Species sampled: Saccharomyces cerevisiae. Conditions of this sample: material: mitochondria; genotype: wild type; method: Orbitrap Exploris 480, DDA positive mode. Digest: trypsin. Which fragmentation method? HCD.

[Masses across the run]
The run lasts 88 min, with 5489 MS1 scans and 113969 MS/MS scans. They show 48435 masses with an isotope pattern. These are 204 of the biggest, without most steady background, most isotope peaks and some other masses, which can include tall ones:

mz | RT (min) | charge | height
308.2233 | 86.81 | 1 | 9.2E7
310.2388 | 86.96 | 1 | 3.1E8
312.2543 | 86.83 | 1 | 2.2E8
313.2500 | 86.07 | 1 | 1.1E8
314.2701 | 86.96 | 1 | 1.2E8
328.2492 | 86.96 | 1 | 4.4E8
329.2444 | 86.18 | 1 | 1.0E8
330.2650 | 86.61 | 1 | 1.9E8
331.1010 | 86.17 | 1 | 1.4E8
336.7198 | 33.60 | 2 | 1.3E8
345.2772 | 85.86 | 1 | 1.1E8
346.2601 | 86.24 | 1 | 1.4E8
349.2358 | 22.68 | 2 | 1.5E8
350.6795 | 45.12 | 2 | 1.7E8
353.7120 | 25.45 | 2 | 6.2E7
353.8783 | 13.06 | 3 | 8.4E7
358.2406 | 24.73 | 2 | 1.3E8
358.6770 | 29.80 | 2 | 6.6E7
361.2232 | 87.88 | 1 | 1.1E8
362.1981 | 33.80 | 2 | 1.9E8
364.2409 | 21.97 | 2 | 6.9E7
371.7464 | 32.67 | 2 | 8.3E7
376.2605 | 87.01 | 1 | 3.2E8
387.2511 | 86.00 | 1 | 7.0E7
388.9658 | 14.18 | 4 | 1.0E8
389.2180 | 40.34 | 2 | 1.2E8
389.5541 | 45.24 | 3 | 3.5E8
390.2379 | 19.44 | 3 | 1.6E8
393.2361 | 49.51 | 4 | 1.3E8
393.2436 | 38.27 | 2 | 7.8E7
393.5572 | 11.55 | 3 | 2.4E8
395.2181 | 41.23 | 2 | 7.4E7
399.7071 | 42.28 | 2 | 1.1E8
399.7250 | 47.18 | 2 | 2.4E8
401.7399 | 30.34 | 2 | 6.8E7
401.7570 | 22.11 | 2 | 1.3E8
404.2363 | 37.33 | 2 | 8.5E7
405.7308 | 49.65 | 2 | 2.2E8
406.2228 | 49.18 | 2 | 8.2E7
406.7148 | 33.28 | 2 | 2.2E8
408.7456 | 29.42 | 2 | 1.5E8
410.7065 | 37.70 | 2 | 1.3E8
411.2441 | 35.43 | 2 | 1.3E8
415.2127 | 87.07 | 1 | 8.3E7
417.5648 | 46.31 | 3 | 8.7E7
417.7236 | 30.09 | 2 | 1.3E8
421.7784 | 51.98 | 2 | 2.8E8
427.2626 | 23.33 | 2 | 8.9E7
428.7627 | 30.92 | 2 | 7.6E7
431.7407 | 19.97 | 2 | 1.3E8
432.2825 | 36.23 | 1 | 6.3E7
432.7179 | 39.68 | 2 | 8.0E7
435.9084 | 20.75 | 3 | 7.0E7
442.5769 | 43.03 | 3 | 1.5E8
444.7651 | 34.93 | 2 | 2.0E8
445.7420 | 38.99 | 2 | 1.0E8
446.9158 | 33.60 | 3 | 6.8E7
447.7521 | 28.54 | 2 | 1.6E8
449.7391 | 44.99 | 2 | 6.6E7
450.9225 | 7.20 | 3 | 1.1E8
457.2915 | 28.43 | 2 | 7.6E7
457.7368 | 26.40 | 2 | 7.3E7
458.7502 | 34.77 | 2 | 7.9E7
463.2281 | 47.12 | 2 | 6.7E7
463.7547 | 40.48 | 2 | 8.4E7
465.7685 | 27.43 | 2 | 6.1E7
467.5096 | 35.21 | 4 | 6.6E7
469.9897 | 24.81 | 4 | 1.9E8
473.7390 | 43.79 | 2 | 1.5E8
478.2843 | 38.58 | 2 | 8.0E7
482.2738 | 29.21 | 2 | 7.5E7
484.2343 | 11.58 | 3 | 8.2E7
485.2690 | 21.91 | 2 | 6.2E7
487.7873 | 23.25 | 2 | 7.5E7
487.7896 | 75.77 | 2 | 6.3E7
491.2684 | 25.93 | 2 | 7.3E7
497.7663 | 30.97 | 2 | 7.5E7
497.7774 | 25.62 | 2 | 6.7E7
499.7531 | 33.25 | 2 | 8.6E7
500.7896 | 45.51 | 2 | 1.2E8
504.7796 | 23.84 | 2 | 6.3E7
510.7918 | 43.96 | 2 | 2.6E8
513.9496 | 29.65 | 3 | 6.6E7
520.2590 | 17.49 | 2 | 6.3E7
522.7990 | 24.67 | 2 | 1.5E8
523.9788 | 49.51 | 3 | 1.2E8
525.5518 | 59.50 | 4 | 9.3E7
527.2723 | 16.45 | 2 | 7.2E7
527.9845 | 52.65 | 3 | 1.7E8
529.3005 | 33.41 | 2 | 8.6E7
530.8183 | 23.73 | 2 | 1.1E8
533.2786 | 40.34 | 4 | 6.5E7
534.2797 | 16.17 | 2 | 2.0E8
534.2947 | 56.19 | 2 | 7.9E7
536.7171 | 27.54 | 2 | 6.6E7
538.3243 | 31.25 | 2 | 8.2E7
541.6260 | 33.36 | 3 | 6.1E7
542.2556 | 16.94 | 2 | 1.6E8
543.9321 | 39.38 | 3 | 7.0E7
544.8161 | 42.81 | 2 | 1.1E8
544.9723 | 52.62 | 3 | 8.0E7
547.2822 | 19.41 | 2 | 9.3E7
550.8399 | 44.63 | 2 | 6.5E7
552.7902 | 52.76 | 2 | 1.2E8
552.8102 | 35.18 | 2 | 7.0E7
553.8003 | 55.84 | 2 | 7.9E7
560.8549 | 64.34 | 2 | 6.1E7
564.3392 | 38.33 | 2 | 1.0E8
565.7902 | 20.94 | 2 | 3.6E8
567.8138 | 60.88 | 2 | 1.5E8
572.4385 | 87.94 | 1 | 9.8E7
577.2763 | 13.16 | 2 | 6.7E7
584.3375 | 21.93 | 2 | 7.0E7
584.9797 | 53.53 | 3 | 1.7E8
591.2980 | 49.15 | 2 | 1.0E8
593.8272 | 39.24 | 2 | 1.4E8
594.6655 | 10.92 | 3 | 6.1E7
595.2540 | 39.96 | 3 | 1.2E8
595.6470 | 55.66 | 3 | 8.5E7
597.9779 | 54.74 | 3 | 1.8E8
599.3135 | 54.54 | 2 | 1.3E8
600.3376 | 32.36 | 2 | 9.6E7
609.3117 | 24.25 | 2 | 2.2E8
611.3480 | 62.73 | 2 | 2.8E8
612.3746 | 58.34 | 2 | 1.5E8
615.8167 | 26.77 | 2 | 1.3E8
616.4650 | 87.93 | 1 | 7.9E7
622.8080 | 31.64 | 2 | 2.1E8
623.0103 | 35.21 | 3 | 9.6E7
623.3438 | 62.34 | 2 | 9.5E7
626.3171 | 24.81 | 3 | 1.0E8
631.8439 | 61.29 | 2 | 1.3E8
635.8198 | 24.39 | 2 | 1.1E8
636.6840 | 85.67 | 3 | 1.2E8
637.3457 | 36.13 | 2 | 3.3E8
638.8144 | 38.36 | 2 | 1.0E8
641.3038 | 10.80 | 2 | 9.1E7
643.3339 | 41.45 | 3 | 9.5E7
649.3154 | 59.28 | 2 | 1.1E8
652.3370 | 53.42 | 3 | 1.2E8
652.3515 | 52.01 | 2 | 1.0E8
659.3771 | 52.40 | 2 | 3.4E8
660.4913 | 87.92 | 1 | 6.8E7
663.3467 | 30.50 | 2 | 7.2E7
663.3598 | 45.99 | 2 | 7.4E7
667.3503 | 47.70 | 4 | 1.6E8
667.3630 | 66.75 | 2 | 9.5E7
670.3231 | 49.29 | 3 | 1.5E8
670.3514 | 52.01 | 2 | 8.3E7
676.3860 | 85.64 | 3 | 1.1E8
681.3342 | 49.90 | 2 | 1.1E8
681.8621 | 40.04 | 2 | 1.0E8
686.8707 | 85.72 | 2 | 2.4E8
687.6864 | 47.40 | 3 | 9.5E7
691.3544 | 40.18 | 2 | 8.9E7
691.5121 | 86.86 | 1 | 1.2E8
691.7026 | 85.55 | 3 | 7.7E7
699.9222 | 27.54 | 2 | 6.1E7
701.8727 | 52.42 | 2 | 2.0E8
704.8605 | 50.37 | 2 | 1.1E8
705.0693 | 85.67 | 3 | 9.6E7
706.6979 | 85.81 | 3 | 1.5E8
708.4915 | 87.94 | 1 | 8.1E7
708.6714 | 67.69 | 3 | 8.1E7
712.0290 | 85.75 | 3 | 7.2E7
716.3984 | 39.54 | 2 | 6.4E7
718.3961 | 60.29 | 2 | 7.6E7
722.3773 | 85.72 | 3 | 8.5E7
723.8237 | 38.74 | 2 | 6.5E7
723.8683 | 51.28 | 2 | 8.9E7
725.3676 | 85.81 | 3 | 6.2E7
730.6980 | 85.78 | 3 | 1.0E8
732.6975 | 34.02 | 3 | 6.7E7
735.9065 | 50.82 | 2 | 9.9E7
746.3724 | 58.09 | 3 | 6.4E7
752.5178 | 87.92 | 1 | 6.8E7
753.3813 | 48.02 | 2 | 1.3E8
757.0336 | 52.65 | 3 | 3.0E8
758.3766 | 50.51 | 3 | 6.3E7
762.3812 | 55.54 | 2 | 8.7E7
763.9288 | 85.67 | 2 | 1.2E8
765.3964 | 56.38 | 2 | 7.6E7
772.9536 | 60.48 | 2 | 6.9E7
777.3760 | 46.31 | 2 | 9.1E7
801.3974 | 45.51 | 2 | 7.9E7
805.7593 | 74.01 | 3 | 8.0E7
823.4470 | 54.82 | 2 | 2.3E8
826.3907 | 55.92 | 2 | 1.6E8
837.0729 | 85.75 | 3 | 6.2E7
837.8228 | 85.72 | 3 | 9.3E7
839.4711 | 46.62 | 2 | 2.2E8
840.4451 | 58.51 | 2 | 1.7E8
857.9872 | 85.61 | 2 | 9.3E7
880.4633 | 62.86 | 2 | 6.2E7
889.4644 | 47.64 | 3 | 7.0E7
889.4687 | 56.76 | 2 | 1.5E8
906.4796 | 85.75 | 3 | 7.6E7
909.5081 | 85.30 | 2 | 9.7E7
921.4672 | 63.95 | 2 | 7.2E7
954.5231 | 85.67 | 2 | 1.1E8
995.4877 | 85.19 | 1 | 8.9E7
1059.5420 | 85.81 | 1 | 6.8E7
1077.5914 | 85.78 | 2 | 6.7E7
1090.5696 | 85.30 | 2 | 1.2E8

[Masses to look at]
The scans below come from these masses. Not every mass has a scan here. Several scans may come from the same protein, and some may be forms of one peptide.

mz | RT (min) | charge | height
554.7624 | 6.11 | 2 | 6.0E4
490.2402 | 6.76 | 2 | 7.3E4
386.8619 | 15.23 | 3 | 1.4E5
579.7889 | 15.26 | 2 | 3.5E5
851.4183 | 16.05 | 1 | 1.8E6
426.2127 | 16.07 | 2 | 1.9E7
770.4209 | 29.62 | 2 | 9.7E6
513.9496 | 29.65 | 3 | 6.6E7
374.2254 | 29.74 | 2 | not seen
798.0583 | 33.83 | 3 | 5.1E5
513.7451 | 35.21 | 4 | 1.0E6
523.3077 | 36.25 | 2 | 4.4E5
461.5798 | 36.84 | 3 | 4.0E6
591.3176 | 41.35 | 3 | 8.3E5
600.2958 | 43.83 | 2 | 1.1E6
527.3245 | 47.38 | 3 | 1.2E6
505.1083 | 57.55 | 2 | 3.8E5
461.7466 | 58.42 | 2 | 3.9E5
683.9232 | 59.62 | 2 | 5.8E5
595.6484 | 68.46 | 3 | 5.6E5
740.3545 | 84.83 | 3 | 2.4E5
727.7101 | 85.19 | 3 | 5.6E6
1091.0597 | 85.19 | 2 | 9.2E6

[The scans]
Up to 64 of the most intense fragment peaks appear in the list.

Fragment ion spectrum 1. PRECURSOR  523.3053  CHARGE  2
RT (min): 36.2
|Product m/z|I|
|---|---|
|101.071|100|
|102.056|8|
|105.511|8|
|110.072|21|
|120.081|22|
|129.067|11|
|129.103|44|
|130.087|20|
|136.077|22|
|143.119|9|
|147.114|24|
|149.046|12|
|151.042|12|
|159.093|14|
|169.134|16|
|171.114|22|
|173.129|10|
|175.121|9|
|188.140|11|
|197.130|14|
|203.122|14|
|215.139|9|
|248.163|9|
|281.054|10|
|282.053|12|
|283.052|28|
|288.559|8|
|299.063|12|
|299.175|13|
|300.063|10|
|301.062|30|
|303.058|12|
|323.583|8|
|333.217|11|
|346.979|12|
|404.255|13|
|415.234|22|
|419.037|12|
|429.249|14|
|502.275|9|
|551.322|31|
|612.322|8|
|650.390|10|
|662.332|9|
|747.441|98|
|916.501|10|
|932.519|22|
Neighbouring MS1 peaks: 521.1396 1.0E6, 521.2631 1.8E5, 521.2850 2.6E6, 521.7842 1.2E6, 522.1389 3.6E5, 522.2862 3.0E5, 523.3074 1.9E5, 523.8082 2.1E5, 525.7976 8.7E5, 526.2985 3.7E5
Rank 1: LGQPVFASVK
Chance of being right: 99%
From: Succinate--CoA ligase [ADP-forming] subunit alpha, mitochondrial (LSC1, P53598)
Fragment matches:
- imm. Q, 101.071
- imm. F, 120.081
- y1-H2O, 129.103
- y1-NH3, 130.087
- a2, 143.119
- y1, 147.114
- b2, 171.114
- b3, 299.175
- y3, 333.217
- y4, 404.255
- int. PVFA, 415.234
- y8-H2O++, 429.249
- y5, 551.322
- y6, 650.390
- y7, 747.441
- y9, 932.519

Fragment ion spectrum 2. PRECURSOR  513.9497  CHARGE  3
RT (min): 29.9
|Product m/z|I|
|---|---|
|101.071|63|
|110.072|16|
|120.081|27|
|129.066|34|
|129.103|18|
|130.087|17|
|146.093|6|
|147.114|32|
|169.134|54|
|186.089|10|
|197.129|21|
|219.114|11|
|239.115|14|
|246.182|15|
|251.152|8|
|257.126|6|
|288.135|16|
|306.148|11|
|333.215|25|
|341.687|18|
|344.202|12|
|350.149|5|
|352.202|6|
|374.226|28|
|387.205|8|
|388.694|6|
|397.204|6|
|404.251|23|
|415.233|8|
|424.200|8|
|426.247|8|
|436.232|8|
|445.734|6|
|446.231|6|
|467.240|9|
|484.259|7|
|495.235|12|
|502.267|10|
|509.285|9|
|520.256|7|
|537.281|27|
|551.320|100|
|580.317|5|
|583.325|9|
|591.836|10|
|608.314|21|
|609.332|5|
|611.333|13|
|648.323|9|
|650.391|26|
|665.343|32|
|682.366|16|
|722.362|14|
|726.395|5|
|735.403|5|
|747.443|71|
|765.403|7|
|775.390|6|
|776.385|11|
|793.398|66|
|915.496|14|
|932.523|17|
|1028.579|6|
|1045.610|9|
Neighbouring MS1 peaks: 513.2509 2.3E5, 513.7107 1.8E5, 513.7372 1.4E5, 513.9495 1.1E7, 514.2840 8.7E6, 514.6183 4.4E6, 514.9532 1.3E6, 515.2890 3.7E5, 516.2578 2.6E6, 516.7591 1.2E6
Relative to scan 1, the neutral mass is about 494.23 Da heavier. Shared peaks include scan 1's y1, y3, y4, y5, y6, y7 and y9. Shifted by that mass: that scan's b2 to 665.343 (b7 here), b3 to 793.398 (b8 here).
Rank 1: AGQTHLGQPVFASVK
Chance of being right: 99%
From: Succinate--CoA ligase [ADP-forming] subunit alpha, mitochondrial (LSC1, P53598)
Fragment matches:
- a2, 101.071
- imm. H, 110.072
- imm. F, 120.081
- b2, 129.066
- y1-H2O, 129.103
- y1-NH3, 130.087
- y1, 147.114
- int. PV-CO, 169.134
- int. GQ, 186.089
- int. PV, 197.129
- int. FA, 219.114
- b3-H2O, 239.115
- y2, 246.182
- int. HL, 251.152
- b3, 257.126
- int. FAS-H2O, 288.135
- int. FAS, 306.148
- y3, 333.215
- int. THL, 352.202
- y7++, 374.226
- b8-NH3++, 388.694
- b8++, 397.204
- y4, 404.251
- int. PVFA, 415.233
- int. HLGQ, 436.232
- b9++, 445.734
- a5, 467.240
- b5, 495.235
- int. PVFAS, 502.267
- y5, 551.320
- y11-NH3++, 583.325
- y11++, 591.836
- b6, 608.314
- y6, 650.391
- b7, 665.343
- y14-NH3++, 726.395
- y7, 747.443
- a8, 765.403
- b8-H2O, 775.390
- b8, 793.398
- y9-NH3, 915.496
- y9, 932.523
- y10-NH3, 1028.579
- y10, 1045.610

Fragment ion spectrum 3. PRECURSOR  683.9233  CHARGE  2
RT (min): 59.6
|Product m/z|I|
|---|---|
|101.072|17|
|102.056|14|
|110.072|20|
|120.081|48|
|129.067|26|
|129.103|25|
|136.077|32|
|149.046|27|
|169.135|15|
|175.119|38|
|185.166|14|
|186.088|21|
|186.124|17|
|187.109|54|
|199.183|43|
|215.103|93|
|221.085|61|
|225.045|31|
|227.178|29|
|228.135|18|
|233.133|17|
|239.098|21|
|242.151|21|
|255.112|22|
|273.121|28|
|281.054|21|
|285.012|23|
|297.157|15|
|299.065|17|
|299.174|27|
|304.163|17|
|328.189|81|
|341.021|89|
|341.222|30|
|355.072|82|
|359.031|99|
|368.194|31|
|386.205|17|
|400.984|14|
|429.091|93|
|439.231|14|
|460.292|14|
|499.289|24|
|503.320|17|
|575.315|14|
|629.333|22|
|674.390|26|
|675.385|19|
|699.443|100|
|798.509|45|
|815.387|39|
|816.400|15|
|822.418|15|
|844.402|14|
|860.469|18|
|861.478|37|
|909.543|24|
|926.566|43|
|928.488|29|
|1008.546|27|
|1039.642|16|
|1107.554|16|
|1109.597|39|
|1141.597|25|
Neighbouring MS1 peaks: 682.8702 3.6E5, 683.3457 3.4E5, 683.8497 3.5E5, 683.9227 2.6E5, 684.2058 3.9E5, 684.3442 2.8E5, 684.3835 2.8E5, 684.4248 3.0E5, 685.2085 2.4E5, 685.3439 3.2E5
Rank 1: DVLIQVPVGTVVK
Chance of being right: 99%
From: GTPase MTG2, mitochondrial (MTG2, P38860)
Fragment matches:
- imm. Q, 101.072
- y1-H2O, 129.103
- a2, 187.109
- b2, 215.103
- b3, 328.189
- y7-H2O++, 341.222
- y5, 503.320
- y7, 699.443
- y8, 798.509
- y9-NH3, 909.543
- y9, 926.566
- y10, 1039.642
Probable second peptide in the scan: EQTFWVDSVVR (2+, m/z 683.35): y1 175.119, y4 460.292, y5 575.315, y6 674.390, y7 860.469

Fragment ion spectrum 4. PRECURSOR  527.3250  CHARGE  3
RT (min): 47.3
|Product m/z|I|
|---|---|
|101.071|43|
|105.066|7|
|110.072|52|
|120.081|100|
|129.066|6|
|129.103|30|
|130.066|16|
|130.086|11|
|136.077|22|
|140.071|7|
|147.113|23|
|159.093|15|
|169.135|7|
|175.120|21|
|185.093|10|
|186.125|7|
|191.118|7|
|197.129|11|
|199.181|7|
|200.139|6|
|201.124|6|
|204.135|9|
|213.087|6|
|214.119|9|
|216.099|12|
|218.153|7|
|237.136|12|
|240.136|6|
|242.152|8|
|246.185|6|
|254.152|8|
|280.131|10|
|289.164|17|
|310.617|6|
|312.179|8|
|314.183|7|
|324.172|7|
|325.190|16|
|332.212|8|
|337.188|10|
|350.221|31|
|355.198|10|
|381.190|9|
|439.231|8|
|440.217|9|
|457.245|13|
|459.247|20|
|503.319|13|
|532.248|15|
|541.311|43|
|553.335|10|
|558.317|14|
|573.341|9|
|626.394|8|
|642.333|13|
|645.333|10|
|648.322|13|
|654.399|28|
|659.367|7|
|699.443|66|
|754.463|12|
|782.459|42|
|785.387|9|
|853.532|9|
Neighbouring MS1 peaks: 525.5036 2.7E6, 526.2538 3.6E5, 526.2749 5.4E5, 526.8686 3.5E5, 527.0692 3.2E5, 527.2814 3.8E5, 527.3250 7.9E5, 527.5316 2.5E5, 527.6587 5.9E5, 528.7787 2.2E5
Against scan 3, this peptide measures about 213.12 Da heavier. Shared peaks include that scan's y5 and y7. Moved by the same mass: scan 3's b3 to 541.311 (b5 here).
Rank 1: GRDVLIQVPVGTVVK
Chance of being right: 99%
From: GTPase MTG2, mitochondrial (MTG2, P38860)
Fragment matches:
- imm. Q, 101.071
- y1-H2O, 129.103
- y1-NH3, 130.086
- y1, 147.113
- y2, 246.185
- int. PVG, 254.152
- int. QVP, 325.190
- y7++, 350.221
- int. PVGT, 355.198
- y5, 503.319
- b5, 541.311
- int. PVGTVV, 553.335
- y12++, 626.394
- b6, 654.399
- y7, 699.443
- a7, 754.463
- b7, 782.459

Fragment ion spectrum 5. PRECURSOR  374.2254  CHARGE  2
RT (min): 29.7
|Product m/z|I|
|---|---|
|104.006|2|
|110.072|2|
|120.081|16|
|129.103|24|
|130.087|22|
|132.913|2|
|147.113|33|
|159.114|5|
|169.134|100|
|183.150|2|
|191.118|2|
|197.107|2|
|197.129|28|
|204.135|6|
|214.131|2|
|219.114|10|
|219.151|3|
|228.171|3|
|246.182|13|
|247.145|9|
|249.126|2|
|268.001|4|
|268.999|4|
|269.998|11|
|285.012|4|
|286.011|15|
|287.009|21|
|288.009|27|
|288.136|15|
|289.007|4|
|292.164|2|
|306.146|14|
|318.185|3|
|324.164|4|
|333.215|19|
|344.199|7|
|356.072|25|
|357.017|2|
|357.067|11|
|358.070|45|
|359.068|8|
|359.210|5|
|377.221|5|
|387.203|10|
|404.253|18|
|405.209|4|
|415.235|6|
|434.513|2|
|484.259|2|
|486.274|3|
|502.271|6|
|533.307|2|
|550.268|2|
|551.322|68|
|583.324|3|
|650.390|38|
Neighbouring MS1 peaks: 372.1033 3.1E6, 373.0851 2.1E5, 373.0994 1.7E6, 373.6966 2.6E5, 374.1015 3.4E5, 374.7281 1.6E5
Against scan 1, this peptide measures about 298.16 Da lighter. Shared peaks include scan 1's y1, y3, y4, y5 and y6.
Rank 1: PVFASVK
Chance of being right: 99%
From: Succinate--CoA ligase [ADP-forming] subunit alpha, mitochondrial (LSC1, P53598)
Fragment matches:
- imm. F, 120.081
- y1-H2O, 129.103
- y1-NH3, 130.087
- y1, 147.113
- a2, 169.134
- int. FA-CO, 191.118
- b2, 197.129
- int. FA, 219.114
- int. VF-CO, 219.151
- y2-H2O, 228.171
- y2, 246.182
- int. VF, 247.145
- int. FAS-H2O, 288.136
- int. FAS, 306.146
- int. VFA, 318.185
- y3, 333.215
- b3, 344.199
- y4, 404.253
- b4, 415.235
- b5-H2O, 484.259
- b5, 502.271
- y5-H2O, 533.307
- y5, 551.322
- b6-H2O, 583.324
- y6, 650.390

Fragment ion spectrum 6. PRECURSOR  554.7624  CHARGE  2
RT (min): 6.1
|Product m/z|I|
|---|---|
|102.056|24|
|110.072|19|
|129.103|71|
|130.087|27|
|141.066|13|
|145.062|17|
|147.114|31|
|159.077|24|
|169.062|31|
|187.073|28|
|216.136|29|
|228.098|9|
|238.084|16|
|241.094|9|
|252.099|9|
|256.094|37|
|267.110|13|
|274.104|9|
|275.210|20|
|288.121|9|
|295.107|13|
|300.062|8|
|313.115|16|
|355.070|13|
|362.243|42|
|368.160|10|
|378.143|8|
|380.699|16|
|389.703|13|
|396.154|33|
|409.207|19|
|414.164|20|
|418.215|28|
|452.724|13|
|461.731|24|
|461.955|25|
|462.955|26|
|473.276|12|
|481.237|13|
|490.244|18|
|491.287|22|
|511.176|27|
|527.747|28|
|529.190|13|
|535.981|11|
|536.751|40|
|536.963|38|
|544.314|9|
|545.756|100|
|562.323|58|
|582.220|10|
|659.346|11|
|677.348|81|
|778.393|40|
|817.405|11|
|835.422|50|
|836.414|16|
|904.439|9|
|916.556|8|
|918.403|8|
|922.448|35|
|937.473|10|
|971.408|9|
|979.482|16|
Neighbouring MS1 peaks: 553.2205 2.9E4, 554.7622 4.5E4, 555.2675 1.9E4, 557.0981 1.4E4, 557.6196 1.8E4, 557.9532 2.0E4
Rank 1: EGSGTDAESKK
Chance of being right: 99%
From: Succinate--CoA ligase [ADP-forming] subunit alpha, mitochondrial (LSC1, P53598)
Fragment matches:
- a1, 102.056
- y1-H2O, 129.103
- y1-NH3, 130.087
- int. GS, 145.062
- y1, 147.114
- a2, 159.077
- b2-H2O, 169.062
- b2, 187.073
- int. SK, 216.136
- b3-H2O, 256.094
- b3, 274.104
- y2, 275.210
- int. TDA, 288.121
- b4-H2O, 313.115
- y3, 362.243
- y7-H2O++, 380.699
- y7++, 389.703
- y8-H2O++, 409.207
- b5-H2O, 414.164
- y8++, 418.215
- y9-H2O++, 452.724
- y9++, 461.731
- y4-H2O, 473.276
- y10-H2O++, 481.237
- y10++, 490.244
- y4, 491.287
- b6-H2O, 529.190
- y5-H2O, 544.314
- precursor-H2O++, 545.756
- y5, 562.323
- y6-H2O, 659.346
- y6, 677.348
- y7, 778.393
- y8-H2O, 817.405
- y8, 835.422
- y9-H2O, 904.439
- y9, 922.448
- y10, 979.482

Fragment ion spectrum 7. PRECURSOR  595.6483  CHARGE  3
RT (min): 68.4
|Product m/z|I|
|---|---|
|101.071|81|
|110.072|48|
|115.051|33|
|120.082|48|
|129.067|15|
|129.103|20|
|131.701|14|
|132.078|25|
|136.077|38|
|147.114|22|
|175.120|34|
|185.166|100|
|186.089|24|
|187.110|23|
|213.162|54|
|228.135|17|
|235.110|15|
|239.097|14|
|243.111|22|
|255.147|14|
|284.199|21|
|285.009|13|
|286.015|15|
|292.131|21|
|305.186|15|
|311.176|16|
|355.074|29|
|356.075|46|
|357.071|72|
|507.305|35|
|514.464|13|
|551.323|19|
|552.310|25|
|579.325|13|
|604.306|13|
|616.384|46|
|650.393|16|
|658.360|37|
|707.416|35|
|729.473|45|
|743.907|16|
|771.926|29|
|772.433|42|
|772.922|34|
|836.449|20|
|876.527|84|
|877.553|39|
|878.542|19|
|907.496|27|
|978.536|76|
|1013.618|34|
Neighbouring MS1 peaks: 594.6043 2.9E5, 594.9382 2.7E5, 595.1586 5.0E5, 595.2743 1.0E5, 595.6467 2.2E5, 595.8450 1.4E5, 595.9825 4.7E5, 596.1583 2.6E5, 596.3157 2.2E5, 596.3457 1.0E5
Rank 1: GGQGGLGNMHFLTNLIR
Chance of being right: 99%
From: GTPase MTG2, mitochondrial (MTG2, P38860)
Fragment matches:
- imm. Q, 101.071
- imm. H, 110.072
- b2, 115.051
- imm. F, 120.082
- y1, 175.120
- int. GGL, 228.135
- b3, 243.111
- y8++, 507.305
- y5, 616.384
- y11++, 658.360
- y6, 729.473
- y14++, 771.926
- y14++ M+1, 772.433
- y7, 876.527

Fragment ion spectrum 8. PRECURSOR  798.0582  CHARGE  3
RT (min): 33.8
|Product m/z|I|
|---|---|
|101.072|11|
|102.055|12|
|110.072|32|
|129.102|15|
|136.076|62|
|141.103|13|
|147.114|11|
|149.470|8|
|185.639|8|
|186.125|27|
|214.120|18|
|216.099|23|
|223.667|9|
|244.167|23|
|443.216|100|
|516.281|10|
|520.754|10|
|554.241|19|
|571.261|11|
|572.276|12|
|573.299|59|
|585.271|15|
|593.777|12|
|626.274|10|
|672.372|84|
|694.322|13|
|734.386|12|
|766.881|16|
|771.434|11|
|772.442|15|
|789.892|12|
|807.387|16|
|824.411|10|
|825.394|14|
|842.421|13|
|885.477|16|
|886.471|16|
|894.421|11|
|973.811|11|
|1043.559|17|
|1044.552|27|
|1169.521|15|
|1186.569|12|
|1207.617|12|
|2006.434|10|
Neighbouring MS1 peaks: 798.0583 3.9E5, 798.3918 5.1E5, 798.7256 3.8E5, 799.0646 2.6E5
Rank 1: QGTFHASISQEYGTNVVGGTNPK
Chance of being right: 99%
From: Succinate--CoA ligase [ADP-forming] subunit alpha, mitochondrial (LSC1, P53598)
Fragment matches:
- a1, 101.072
- imm. E, 102.055
- imm. H, 110.072
- y1-H2O, 129.102
- imm. Y, 136.076
- y1, 147.114
- int. NV-CO, 186.125
- int. NV, 214.120
- int. SQ, 216.099
- y2, 244.167
- y5, 516.281
- b10-NH3++, 520.754
- b5-NH3, 554.241
- b5, 571.261
- y6, 573.299
- b11-NH3++, 585.271
- b11++, 593.777
- y7, 672.372
- y15-H2O++, 766.881
- y8, 771.434
- b8-H2O, 824.411
- b8-NH3, 825.394
- b8, 842.421
- y9, 885.477
- y11, 1043.559
- b11-NH3, 1169.521
- b11, 1186.569

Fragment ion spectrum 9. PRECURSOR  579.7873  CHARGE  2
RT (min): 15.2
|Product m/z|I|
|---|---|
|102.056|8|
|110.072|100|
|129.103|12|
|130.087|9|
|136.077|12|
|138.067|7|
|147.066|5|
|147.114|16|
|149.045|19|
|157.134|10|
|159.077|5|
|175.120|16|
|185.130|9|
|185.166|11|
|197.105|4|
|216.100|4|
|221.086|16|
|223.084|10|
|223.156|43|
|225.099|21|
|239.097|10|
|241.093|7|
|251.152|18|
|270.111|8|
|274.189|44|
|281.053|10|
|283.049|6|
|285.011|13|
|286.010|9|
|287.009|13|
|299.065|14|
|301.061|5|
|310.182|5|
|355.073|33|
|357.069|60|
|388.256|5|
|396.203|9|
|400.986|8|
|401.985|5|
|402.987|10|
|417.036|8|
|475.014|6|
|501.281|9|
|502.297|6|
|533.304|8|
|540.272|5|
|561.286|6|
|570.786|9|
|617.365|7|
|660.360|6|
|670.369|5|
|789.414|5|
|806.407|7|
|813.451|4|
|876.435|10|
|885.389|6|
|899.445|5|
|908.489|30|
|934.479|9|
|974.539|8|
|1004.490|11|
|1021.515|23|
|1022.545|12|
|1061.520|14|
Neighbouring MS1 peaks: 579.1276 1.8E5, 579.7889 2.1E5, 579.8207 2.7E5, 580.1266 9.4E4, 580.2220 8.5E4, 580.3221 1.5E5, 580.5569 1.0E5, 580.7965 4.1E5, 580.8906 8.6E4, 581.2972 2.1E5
Rank 1: HSQGNFVDVR
Chance of being right: 99%
From: GTPase MTG2, mitochondrial (MTG2, P38860)
Fragment matches:
- imm. H, 110.072
- y1, 175.120
- a2, 197.105
- b2, 225.099
- y2, 274.189
- precursor-H2O++, 570.786
- b8, 885.389
- y8, 934.479
- y9-NH3, 1004.490
- y9, 1021.515

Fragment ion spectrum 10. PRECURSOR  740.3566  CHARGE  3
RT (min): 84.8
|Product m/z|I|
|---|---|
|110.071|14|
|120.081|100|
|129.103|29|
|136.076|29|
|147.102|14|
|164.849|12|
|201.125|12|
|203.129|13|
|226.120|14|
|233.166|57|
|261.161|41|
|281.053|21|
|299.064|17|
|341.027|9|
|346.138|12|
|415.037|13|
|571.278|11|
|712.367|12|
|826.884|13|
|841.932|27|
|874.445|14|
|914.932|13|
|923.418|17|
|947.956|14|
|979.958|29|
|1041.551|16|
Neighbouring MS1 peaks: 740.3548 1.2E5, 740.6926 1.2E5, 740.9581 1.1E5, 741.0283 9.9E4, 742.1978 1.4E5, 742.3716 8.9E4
Rank 1: no peptide assigned

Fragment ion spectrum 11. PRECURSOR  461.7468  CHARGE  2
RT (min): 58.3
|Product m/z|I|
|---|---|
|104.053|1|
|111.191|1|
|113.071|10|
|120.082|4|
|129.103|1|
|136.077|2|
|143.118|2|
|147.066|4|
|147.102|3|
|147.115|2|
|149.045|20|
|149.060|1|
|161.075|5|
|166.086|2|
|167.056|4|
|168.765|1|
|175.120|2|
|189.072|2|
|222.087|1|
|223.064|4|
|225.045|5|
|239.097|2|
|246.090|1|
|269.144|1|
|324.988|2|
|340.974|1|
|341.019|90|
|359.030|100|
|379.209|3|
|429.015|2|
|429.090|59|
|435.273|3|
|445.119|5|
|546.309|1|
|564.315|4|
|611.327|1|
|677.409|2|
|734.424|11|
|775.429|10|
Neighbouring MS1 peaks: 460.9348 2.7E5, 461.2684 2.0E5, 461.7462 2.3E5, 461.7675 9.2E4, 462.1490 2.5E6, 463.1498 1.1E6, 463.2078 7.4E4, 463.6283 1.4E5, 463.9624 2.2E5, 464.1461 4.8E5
Rank 1: GMGLEFLR
Chance of being right: 90%
From: GTPase MTG2, mitochondrial (MTG2, P38860)
Fragment matches:
- imm. M, 104.053
- imm. F, 120.082
- a2, 161.075
- y1, 175.120
- b2, 189.072
- b3, 246.090
- y3, 435.273
- y4-H2O, 546.309
- y4, 564.315
- y5, 677.409
- y6, 734.424

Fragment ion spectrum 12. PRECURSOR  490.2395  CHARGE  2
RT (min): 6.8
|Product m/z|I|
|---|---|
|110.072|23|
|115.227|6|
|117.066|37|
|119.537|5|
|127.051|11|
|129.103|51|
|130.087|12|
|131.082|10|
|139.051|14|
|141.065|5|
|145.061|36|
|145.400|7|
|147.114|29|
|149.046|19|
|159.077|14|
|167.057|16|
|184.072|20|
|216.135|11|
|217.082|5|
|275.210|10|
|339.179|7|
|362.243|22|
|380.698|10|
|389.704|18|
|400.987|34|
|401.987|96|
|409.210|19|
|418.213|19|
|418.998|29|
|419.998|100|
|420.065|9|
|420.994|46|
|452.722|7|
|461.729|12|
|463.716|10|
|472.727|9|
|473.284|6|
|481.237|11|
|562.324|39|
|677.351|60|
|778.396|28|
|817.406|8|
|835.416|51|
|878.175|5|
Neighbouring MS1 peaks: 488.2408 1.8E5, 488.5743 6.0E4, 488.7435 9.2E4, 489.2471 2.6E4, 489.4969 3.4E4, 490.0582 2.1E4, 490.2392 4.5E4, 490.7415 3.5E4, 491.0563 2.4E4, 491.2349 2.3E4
Against scan 6, this peptide measures about 129.05 Da lighter. Shared peaks include scan 6's y3, y5, y6, y7, y7++, y8, y8++ and y9++. Moved by the same mass: scan 6's b3 to 145.061 (b2 here).
Rank 1: GSGTDAESKK
Chance of being right: 99%
From: Succinate--CoA ligase [ADP-forming] subunit alpha, mitochondrial (LSC1, P53598)
Fragment matches:
- a2, 117.066
- b2-H2O, 127.051
- y1-H2O, 129.103
- y1-NH3, 130.087
- int. GT-CO, 131.082
- int. GT-H2O, 141.065
- b2, 145.061
- y1, 147.114
- int. GT, 159.077
- b3-H2O, 184.072
- int. SK, 216.135
- int. TD, 217.082
- y2, 275.210
- y6++, 339.179
- y3, 362.243
- y7-H2O++, 380.698
- y7++, 389.704
- y8-H2O++, 409.210
- y8++, 418.213
- y9-H2O++, 452.722
- y9++, 461.729
- precursor-H2O++, 481.237
- y5, 562.324
- y6, 677.351
- y7, 778.396
- y8-H2O, 817.406
- y8, 835.416

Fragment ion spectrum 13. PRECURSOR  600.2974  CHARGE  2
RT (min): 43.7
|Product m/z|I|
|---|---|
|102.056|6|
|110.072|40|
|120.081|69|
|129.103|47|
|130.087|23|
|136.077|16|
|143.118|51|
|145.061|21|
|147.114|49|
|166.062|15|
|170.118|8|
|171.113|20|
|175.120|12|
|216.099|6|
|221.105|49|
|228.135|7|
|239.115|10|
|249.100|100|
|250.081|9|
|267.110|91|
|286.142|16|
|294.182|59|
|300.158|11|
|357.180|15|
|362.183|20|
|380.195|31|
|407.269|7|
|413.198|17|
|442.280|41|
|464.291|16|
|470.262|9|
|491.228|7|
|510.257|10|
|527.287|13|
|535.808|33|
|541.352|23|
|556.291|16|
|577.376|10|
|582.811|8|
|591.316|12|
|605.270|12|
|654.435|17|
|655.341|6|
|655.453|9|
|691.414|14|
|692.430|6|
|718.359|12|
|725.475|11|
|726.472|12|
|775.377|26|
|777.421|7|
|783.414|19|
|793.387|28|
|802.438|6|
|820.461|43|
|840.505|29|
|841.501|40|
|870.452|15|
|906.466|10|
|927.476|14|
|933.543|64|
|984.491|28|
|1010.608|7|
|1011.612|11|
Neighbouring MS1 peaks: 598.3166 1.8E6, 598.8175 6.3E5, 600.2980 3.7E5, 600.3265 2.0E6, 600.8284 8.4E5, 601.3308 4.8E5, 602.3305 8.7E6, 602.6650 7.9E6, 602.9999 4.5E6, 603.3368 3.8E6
Rank 1: SGAGGSGAVSFFR
Chance of being right: 90%
From: GTPase MTG2, mitochondrial (MTG2, P38860)
Fragment matches:
- imm. F, 120.081
- b2, 145.061
- y1, 175.120
- b3, 216.099
- y4, 556.291
- y7, 783.414
- y8, 870.452
- y9, 927.476
- y10, 984.491
Probable second peptide in the scan: EHLENLGIFK (2+, m/z 600.33): y1 147.114, b2 267.110, y2 294.182, b3 380.195, y3 407.269, y4 464.291, y5 577.376, y6 691.414, b7 793.387, y7 820.461, y8 933.543

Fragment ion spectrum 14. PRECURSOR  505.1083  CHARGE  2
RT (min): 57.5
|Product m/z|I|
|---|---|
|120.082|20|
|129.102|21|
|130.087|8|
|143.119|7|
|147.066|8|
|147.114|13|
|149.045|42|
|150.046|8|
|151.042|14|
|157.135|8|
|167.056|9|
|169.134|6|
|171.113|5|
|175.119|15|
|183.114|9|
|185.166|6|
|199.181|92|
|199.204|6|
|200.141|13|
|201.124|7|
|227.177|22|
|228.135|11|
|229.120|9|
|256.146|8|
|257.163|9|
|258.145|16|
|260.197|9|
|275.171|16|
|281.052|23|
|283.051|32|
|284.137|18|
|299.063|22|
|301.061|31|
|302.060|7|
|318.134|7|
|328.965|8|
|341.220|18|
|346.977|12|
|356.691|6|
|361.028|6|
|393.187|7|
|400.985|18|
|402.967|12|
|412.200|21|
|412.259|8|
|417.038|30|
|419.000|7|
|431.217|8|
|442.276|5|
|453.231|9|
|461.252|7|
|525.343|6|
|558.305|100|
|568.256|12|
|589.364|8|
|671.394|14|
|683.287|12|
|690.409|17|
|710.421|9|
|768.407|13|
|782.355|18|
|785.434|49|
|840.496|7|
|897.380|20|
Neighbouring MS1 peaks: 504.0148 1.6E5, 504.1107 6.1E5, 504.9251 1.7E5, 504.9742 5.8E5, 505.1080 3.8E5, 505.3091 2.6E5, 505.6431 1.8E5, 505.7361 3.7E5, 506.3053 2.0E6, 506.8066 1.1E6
Rank 1: not identified
A peptide near this m/z would explain some peaks: LDVDDFMR (2+, m/z 505.74): y1 175.119, b2 229.120, y3 453.231, y4 568.256, y5 683.287, y6 782.355, y7 897.380

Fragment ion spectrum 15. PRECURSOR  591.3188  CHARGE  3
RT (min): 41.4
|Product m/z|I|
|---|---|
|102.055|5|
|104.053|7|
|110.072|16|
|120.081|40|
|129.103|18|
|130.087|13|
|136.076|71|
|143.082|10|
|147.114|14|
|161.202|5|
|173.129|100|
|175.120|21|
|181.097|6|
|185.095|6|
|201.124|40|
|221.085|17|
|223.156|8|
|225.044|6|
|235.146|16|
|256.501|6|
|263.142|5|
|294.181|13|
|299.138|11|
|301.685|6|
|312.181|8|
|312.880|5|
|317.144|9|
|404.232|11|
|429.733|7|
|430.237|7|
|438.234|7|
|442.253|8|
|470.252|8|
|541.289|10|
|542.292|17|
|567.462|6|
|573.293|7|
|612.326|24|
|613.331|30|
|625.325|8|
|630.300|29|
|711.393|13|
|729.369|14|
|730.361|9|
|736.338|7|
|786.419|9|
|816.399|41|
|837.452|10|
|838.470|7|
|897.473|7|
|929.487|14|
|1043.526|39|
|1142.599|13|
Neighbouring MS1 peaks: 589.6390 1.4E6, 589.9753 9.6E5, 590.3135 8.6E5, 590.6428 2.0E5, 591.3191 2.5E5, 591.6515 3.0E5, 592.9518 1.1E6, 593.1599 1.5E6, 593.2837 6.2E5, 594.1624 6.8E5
Rank 1: SILGSTAVNLSVSSGSHR
Chance of being right: 99%
From: GTPase MTG2, mitochondrial (MTG2, P38860)
Fragment matches:
- imm. H, 110.072
- a2, 173.129
- y1, 175.120
- b2, 201.124
- y2, 312.181
- y6, 630.300
- y7, 729.369
- y16++, 786.419
- y8, 816.399
- y9, 929.487
- y10, 1043.526
- y11, 1142.599

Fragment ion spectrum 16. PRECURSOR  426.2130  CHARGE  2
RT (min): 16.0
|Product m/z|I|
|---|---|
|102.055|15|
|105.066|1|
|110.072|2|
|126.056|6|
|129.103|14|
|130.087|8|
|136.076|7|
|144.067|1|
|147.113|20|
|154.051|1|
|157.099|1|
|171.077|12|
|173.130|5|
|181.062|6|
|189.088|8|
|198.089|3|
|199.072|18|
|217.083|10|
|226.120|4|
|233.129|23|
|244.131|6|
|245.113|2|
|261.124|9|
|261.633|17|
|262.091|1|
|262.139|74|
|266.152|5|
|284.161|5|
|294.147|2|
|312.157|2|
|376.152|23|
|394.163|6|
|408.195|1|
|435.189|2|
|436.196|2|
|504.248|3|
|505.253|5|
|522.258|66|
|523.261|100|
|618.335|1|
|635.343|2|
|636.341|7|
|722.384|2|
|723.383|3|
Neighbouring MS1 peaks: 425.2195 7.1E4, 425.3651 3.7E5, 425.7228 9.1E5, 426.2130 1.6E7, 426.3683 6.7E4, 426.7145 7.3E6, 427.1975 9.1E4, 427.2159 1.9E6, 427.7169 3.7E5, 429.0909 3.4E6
Rank 1: ESIPYDK
Chance of being right: 90%
From: Succinate--CoA ligase [ADP-forming] subunit alpha, mitochondrial (LSC1, P53598)
Fragment matches:
- a1, 102.055
- y1-H2O, 129.103
- y1-NH3, 130.087
- imm. Y, 136.076
- y1, 147.113
- a2, 189.088
- b2-H2O, 199.072
- b2, 217.083
- int. PY-CO, 233.129
- y2-H2O, 244.131
- y2-NH3, 245.113
- int. PY, 261.124
- y4++, 261.633
- y2, 262.139
- b3-H2O, 312.157
- int. PYD, 376.152
- y4-H2O, 504.248
- y4, 522.258
- y5, 635.343

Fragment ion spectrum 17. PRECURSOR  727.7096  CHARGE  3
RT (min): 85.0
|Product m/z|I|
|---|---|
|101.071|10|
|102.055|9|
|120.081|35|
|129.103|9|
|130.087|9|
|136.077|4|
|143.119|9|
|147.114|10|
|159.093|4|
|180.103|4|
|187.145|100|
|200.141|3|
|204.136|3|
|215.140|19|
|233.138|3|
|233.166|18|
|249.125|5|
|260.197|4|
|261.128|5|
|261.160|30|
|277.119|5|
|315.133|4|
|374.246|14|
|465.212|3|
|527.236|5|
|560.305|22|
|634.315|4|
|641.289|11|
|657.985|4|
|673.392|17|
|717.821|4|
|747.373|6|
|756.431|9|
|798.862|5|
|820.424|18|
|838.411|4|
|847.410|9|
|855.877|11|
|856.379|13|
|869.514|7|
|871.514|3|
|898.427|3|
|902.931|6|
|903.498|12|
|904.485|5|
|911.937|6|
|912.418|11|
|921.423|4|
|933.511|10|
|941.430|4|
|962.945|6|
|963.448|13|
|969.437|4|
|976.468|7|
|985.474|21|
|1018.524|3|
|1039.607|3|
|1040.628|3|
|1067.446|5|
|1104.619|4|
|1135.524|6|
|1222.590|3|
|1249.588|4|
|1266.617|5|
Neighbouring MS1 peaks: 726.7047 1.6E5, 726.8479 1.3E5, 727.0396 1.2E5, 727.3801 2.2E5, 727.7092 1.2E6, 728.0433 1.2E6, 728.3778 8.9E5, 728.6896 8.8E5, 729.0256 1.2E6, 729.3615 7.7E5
Rank 1: LFLEDETTEGIIM(ox)LGEIGGK
Chance of being right: 90%
From: Succinate--CoA ligase [ADP-forming] subunit alpha, mitochondrial (LSC1, P53598)
Fragment matches:
- imm. E, 102.055
- imm. F, 120.081
- y1-H2O, 129.103
- y1-NH3, 130.087
- y1, 147.114
- y2, 204.136
- a2, 233.166
- b2, 261.160
- b3, 374.246
- y6, 560.305
- y7, 673.392
- y8-CH4SO, 756.431
- y8, 820.424
- y9-CH4SO, 869.514
- y9, 933.511
- b10, 1135.524

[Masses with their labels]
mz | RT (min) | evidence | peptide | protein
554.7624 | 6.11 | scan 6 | EGSGTDAESKK | LSC1
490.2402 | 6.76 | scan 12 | GSGTDAESKK | LSC1
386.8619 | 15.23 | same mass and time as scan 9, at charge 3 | HSQGNFVDVR | MTG2
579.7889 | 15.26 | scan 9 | HSQGNFVDVR | MTG2
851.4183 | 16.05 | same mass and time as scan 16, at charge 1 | ESIPYDK | LSC1
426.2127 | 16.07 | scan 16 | ESIPYDK | LSC1
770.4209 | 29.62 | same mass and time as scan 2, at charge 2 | AGQTHLGQPVFASVK | LSC1
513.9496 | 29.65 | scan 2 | AGQTHLGQPVFASVK | LSC1
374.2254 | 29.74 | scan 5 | PVFASVK | LSC1
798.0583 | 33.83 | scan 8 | QGTFHASISQEYGTNVVGGTNPK | LSC1
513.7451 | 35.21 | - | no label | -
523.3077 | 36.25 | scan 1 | LGQPVFASVK | LSC1
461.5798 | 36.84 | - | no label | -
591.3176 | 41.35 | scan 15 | SILGSTAVNLSVSSGSHR | MTG2
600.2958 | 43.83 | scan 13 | SGAGGSGAVSFFR | MTG2
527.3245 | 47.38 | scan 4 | GRDVLIQVPVGTVVK | MTG2
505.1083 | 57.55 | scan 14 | no label | -
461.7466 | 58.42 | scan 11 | GMGLEFLR | MTG2
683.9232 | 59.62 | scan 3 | DVLIQVPVGTVVK | MTG2
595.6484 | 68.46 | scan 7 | GGQGGLGNMHFLTNLIR | MTG2
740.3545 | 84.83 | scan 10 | no label | -
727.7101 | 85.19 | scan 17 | LFLEDETTEGIIM(ox)LGEIGGK | LSC1
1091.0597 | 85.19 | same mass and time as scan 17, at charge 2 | LFLEDETTEGIIM(ox)LGEIGGK | LSC1

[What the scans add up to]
- Scans 1, 2, 5, 6, 8, 12, 16 and 17: 8 peptides of Succinate--CoA ligase [ADP-forming] subunit alpha, mitochondrial (LSC1, P53598). These scans cover residues 20-26, 48-70, 72-86, 224-243 and 290-300 of its 329 residues.
- Scans 3, 4, 7, 9, 11, 13 and 15: 7 peptides of GTPase MTG2, mitochondrial (MTG2, P38860). These scans cover residues 86-95, 101-113, 169-183, 209-226, 300-316 and 407-414 of its 518 residues.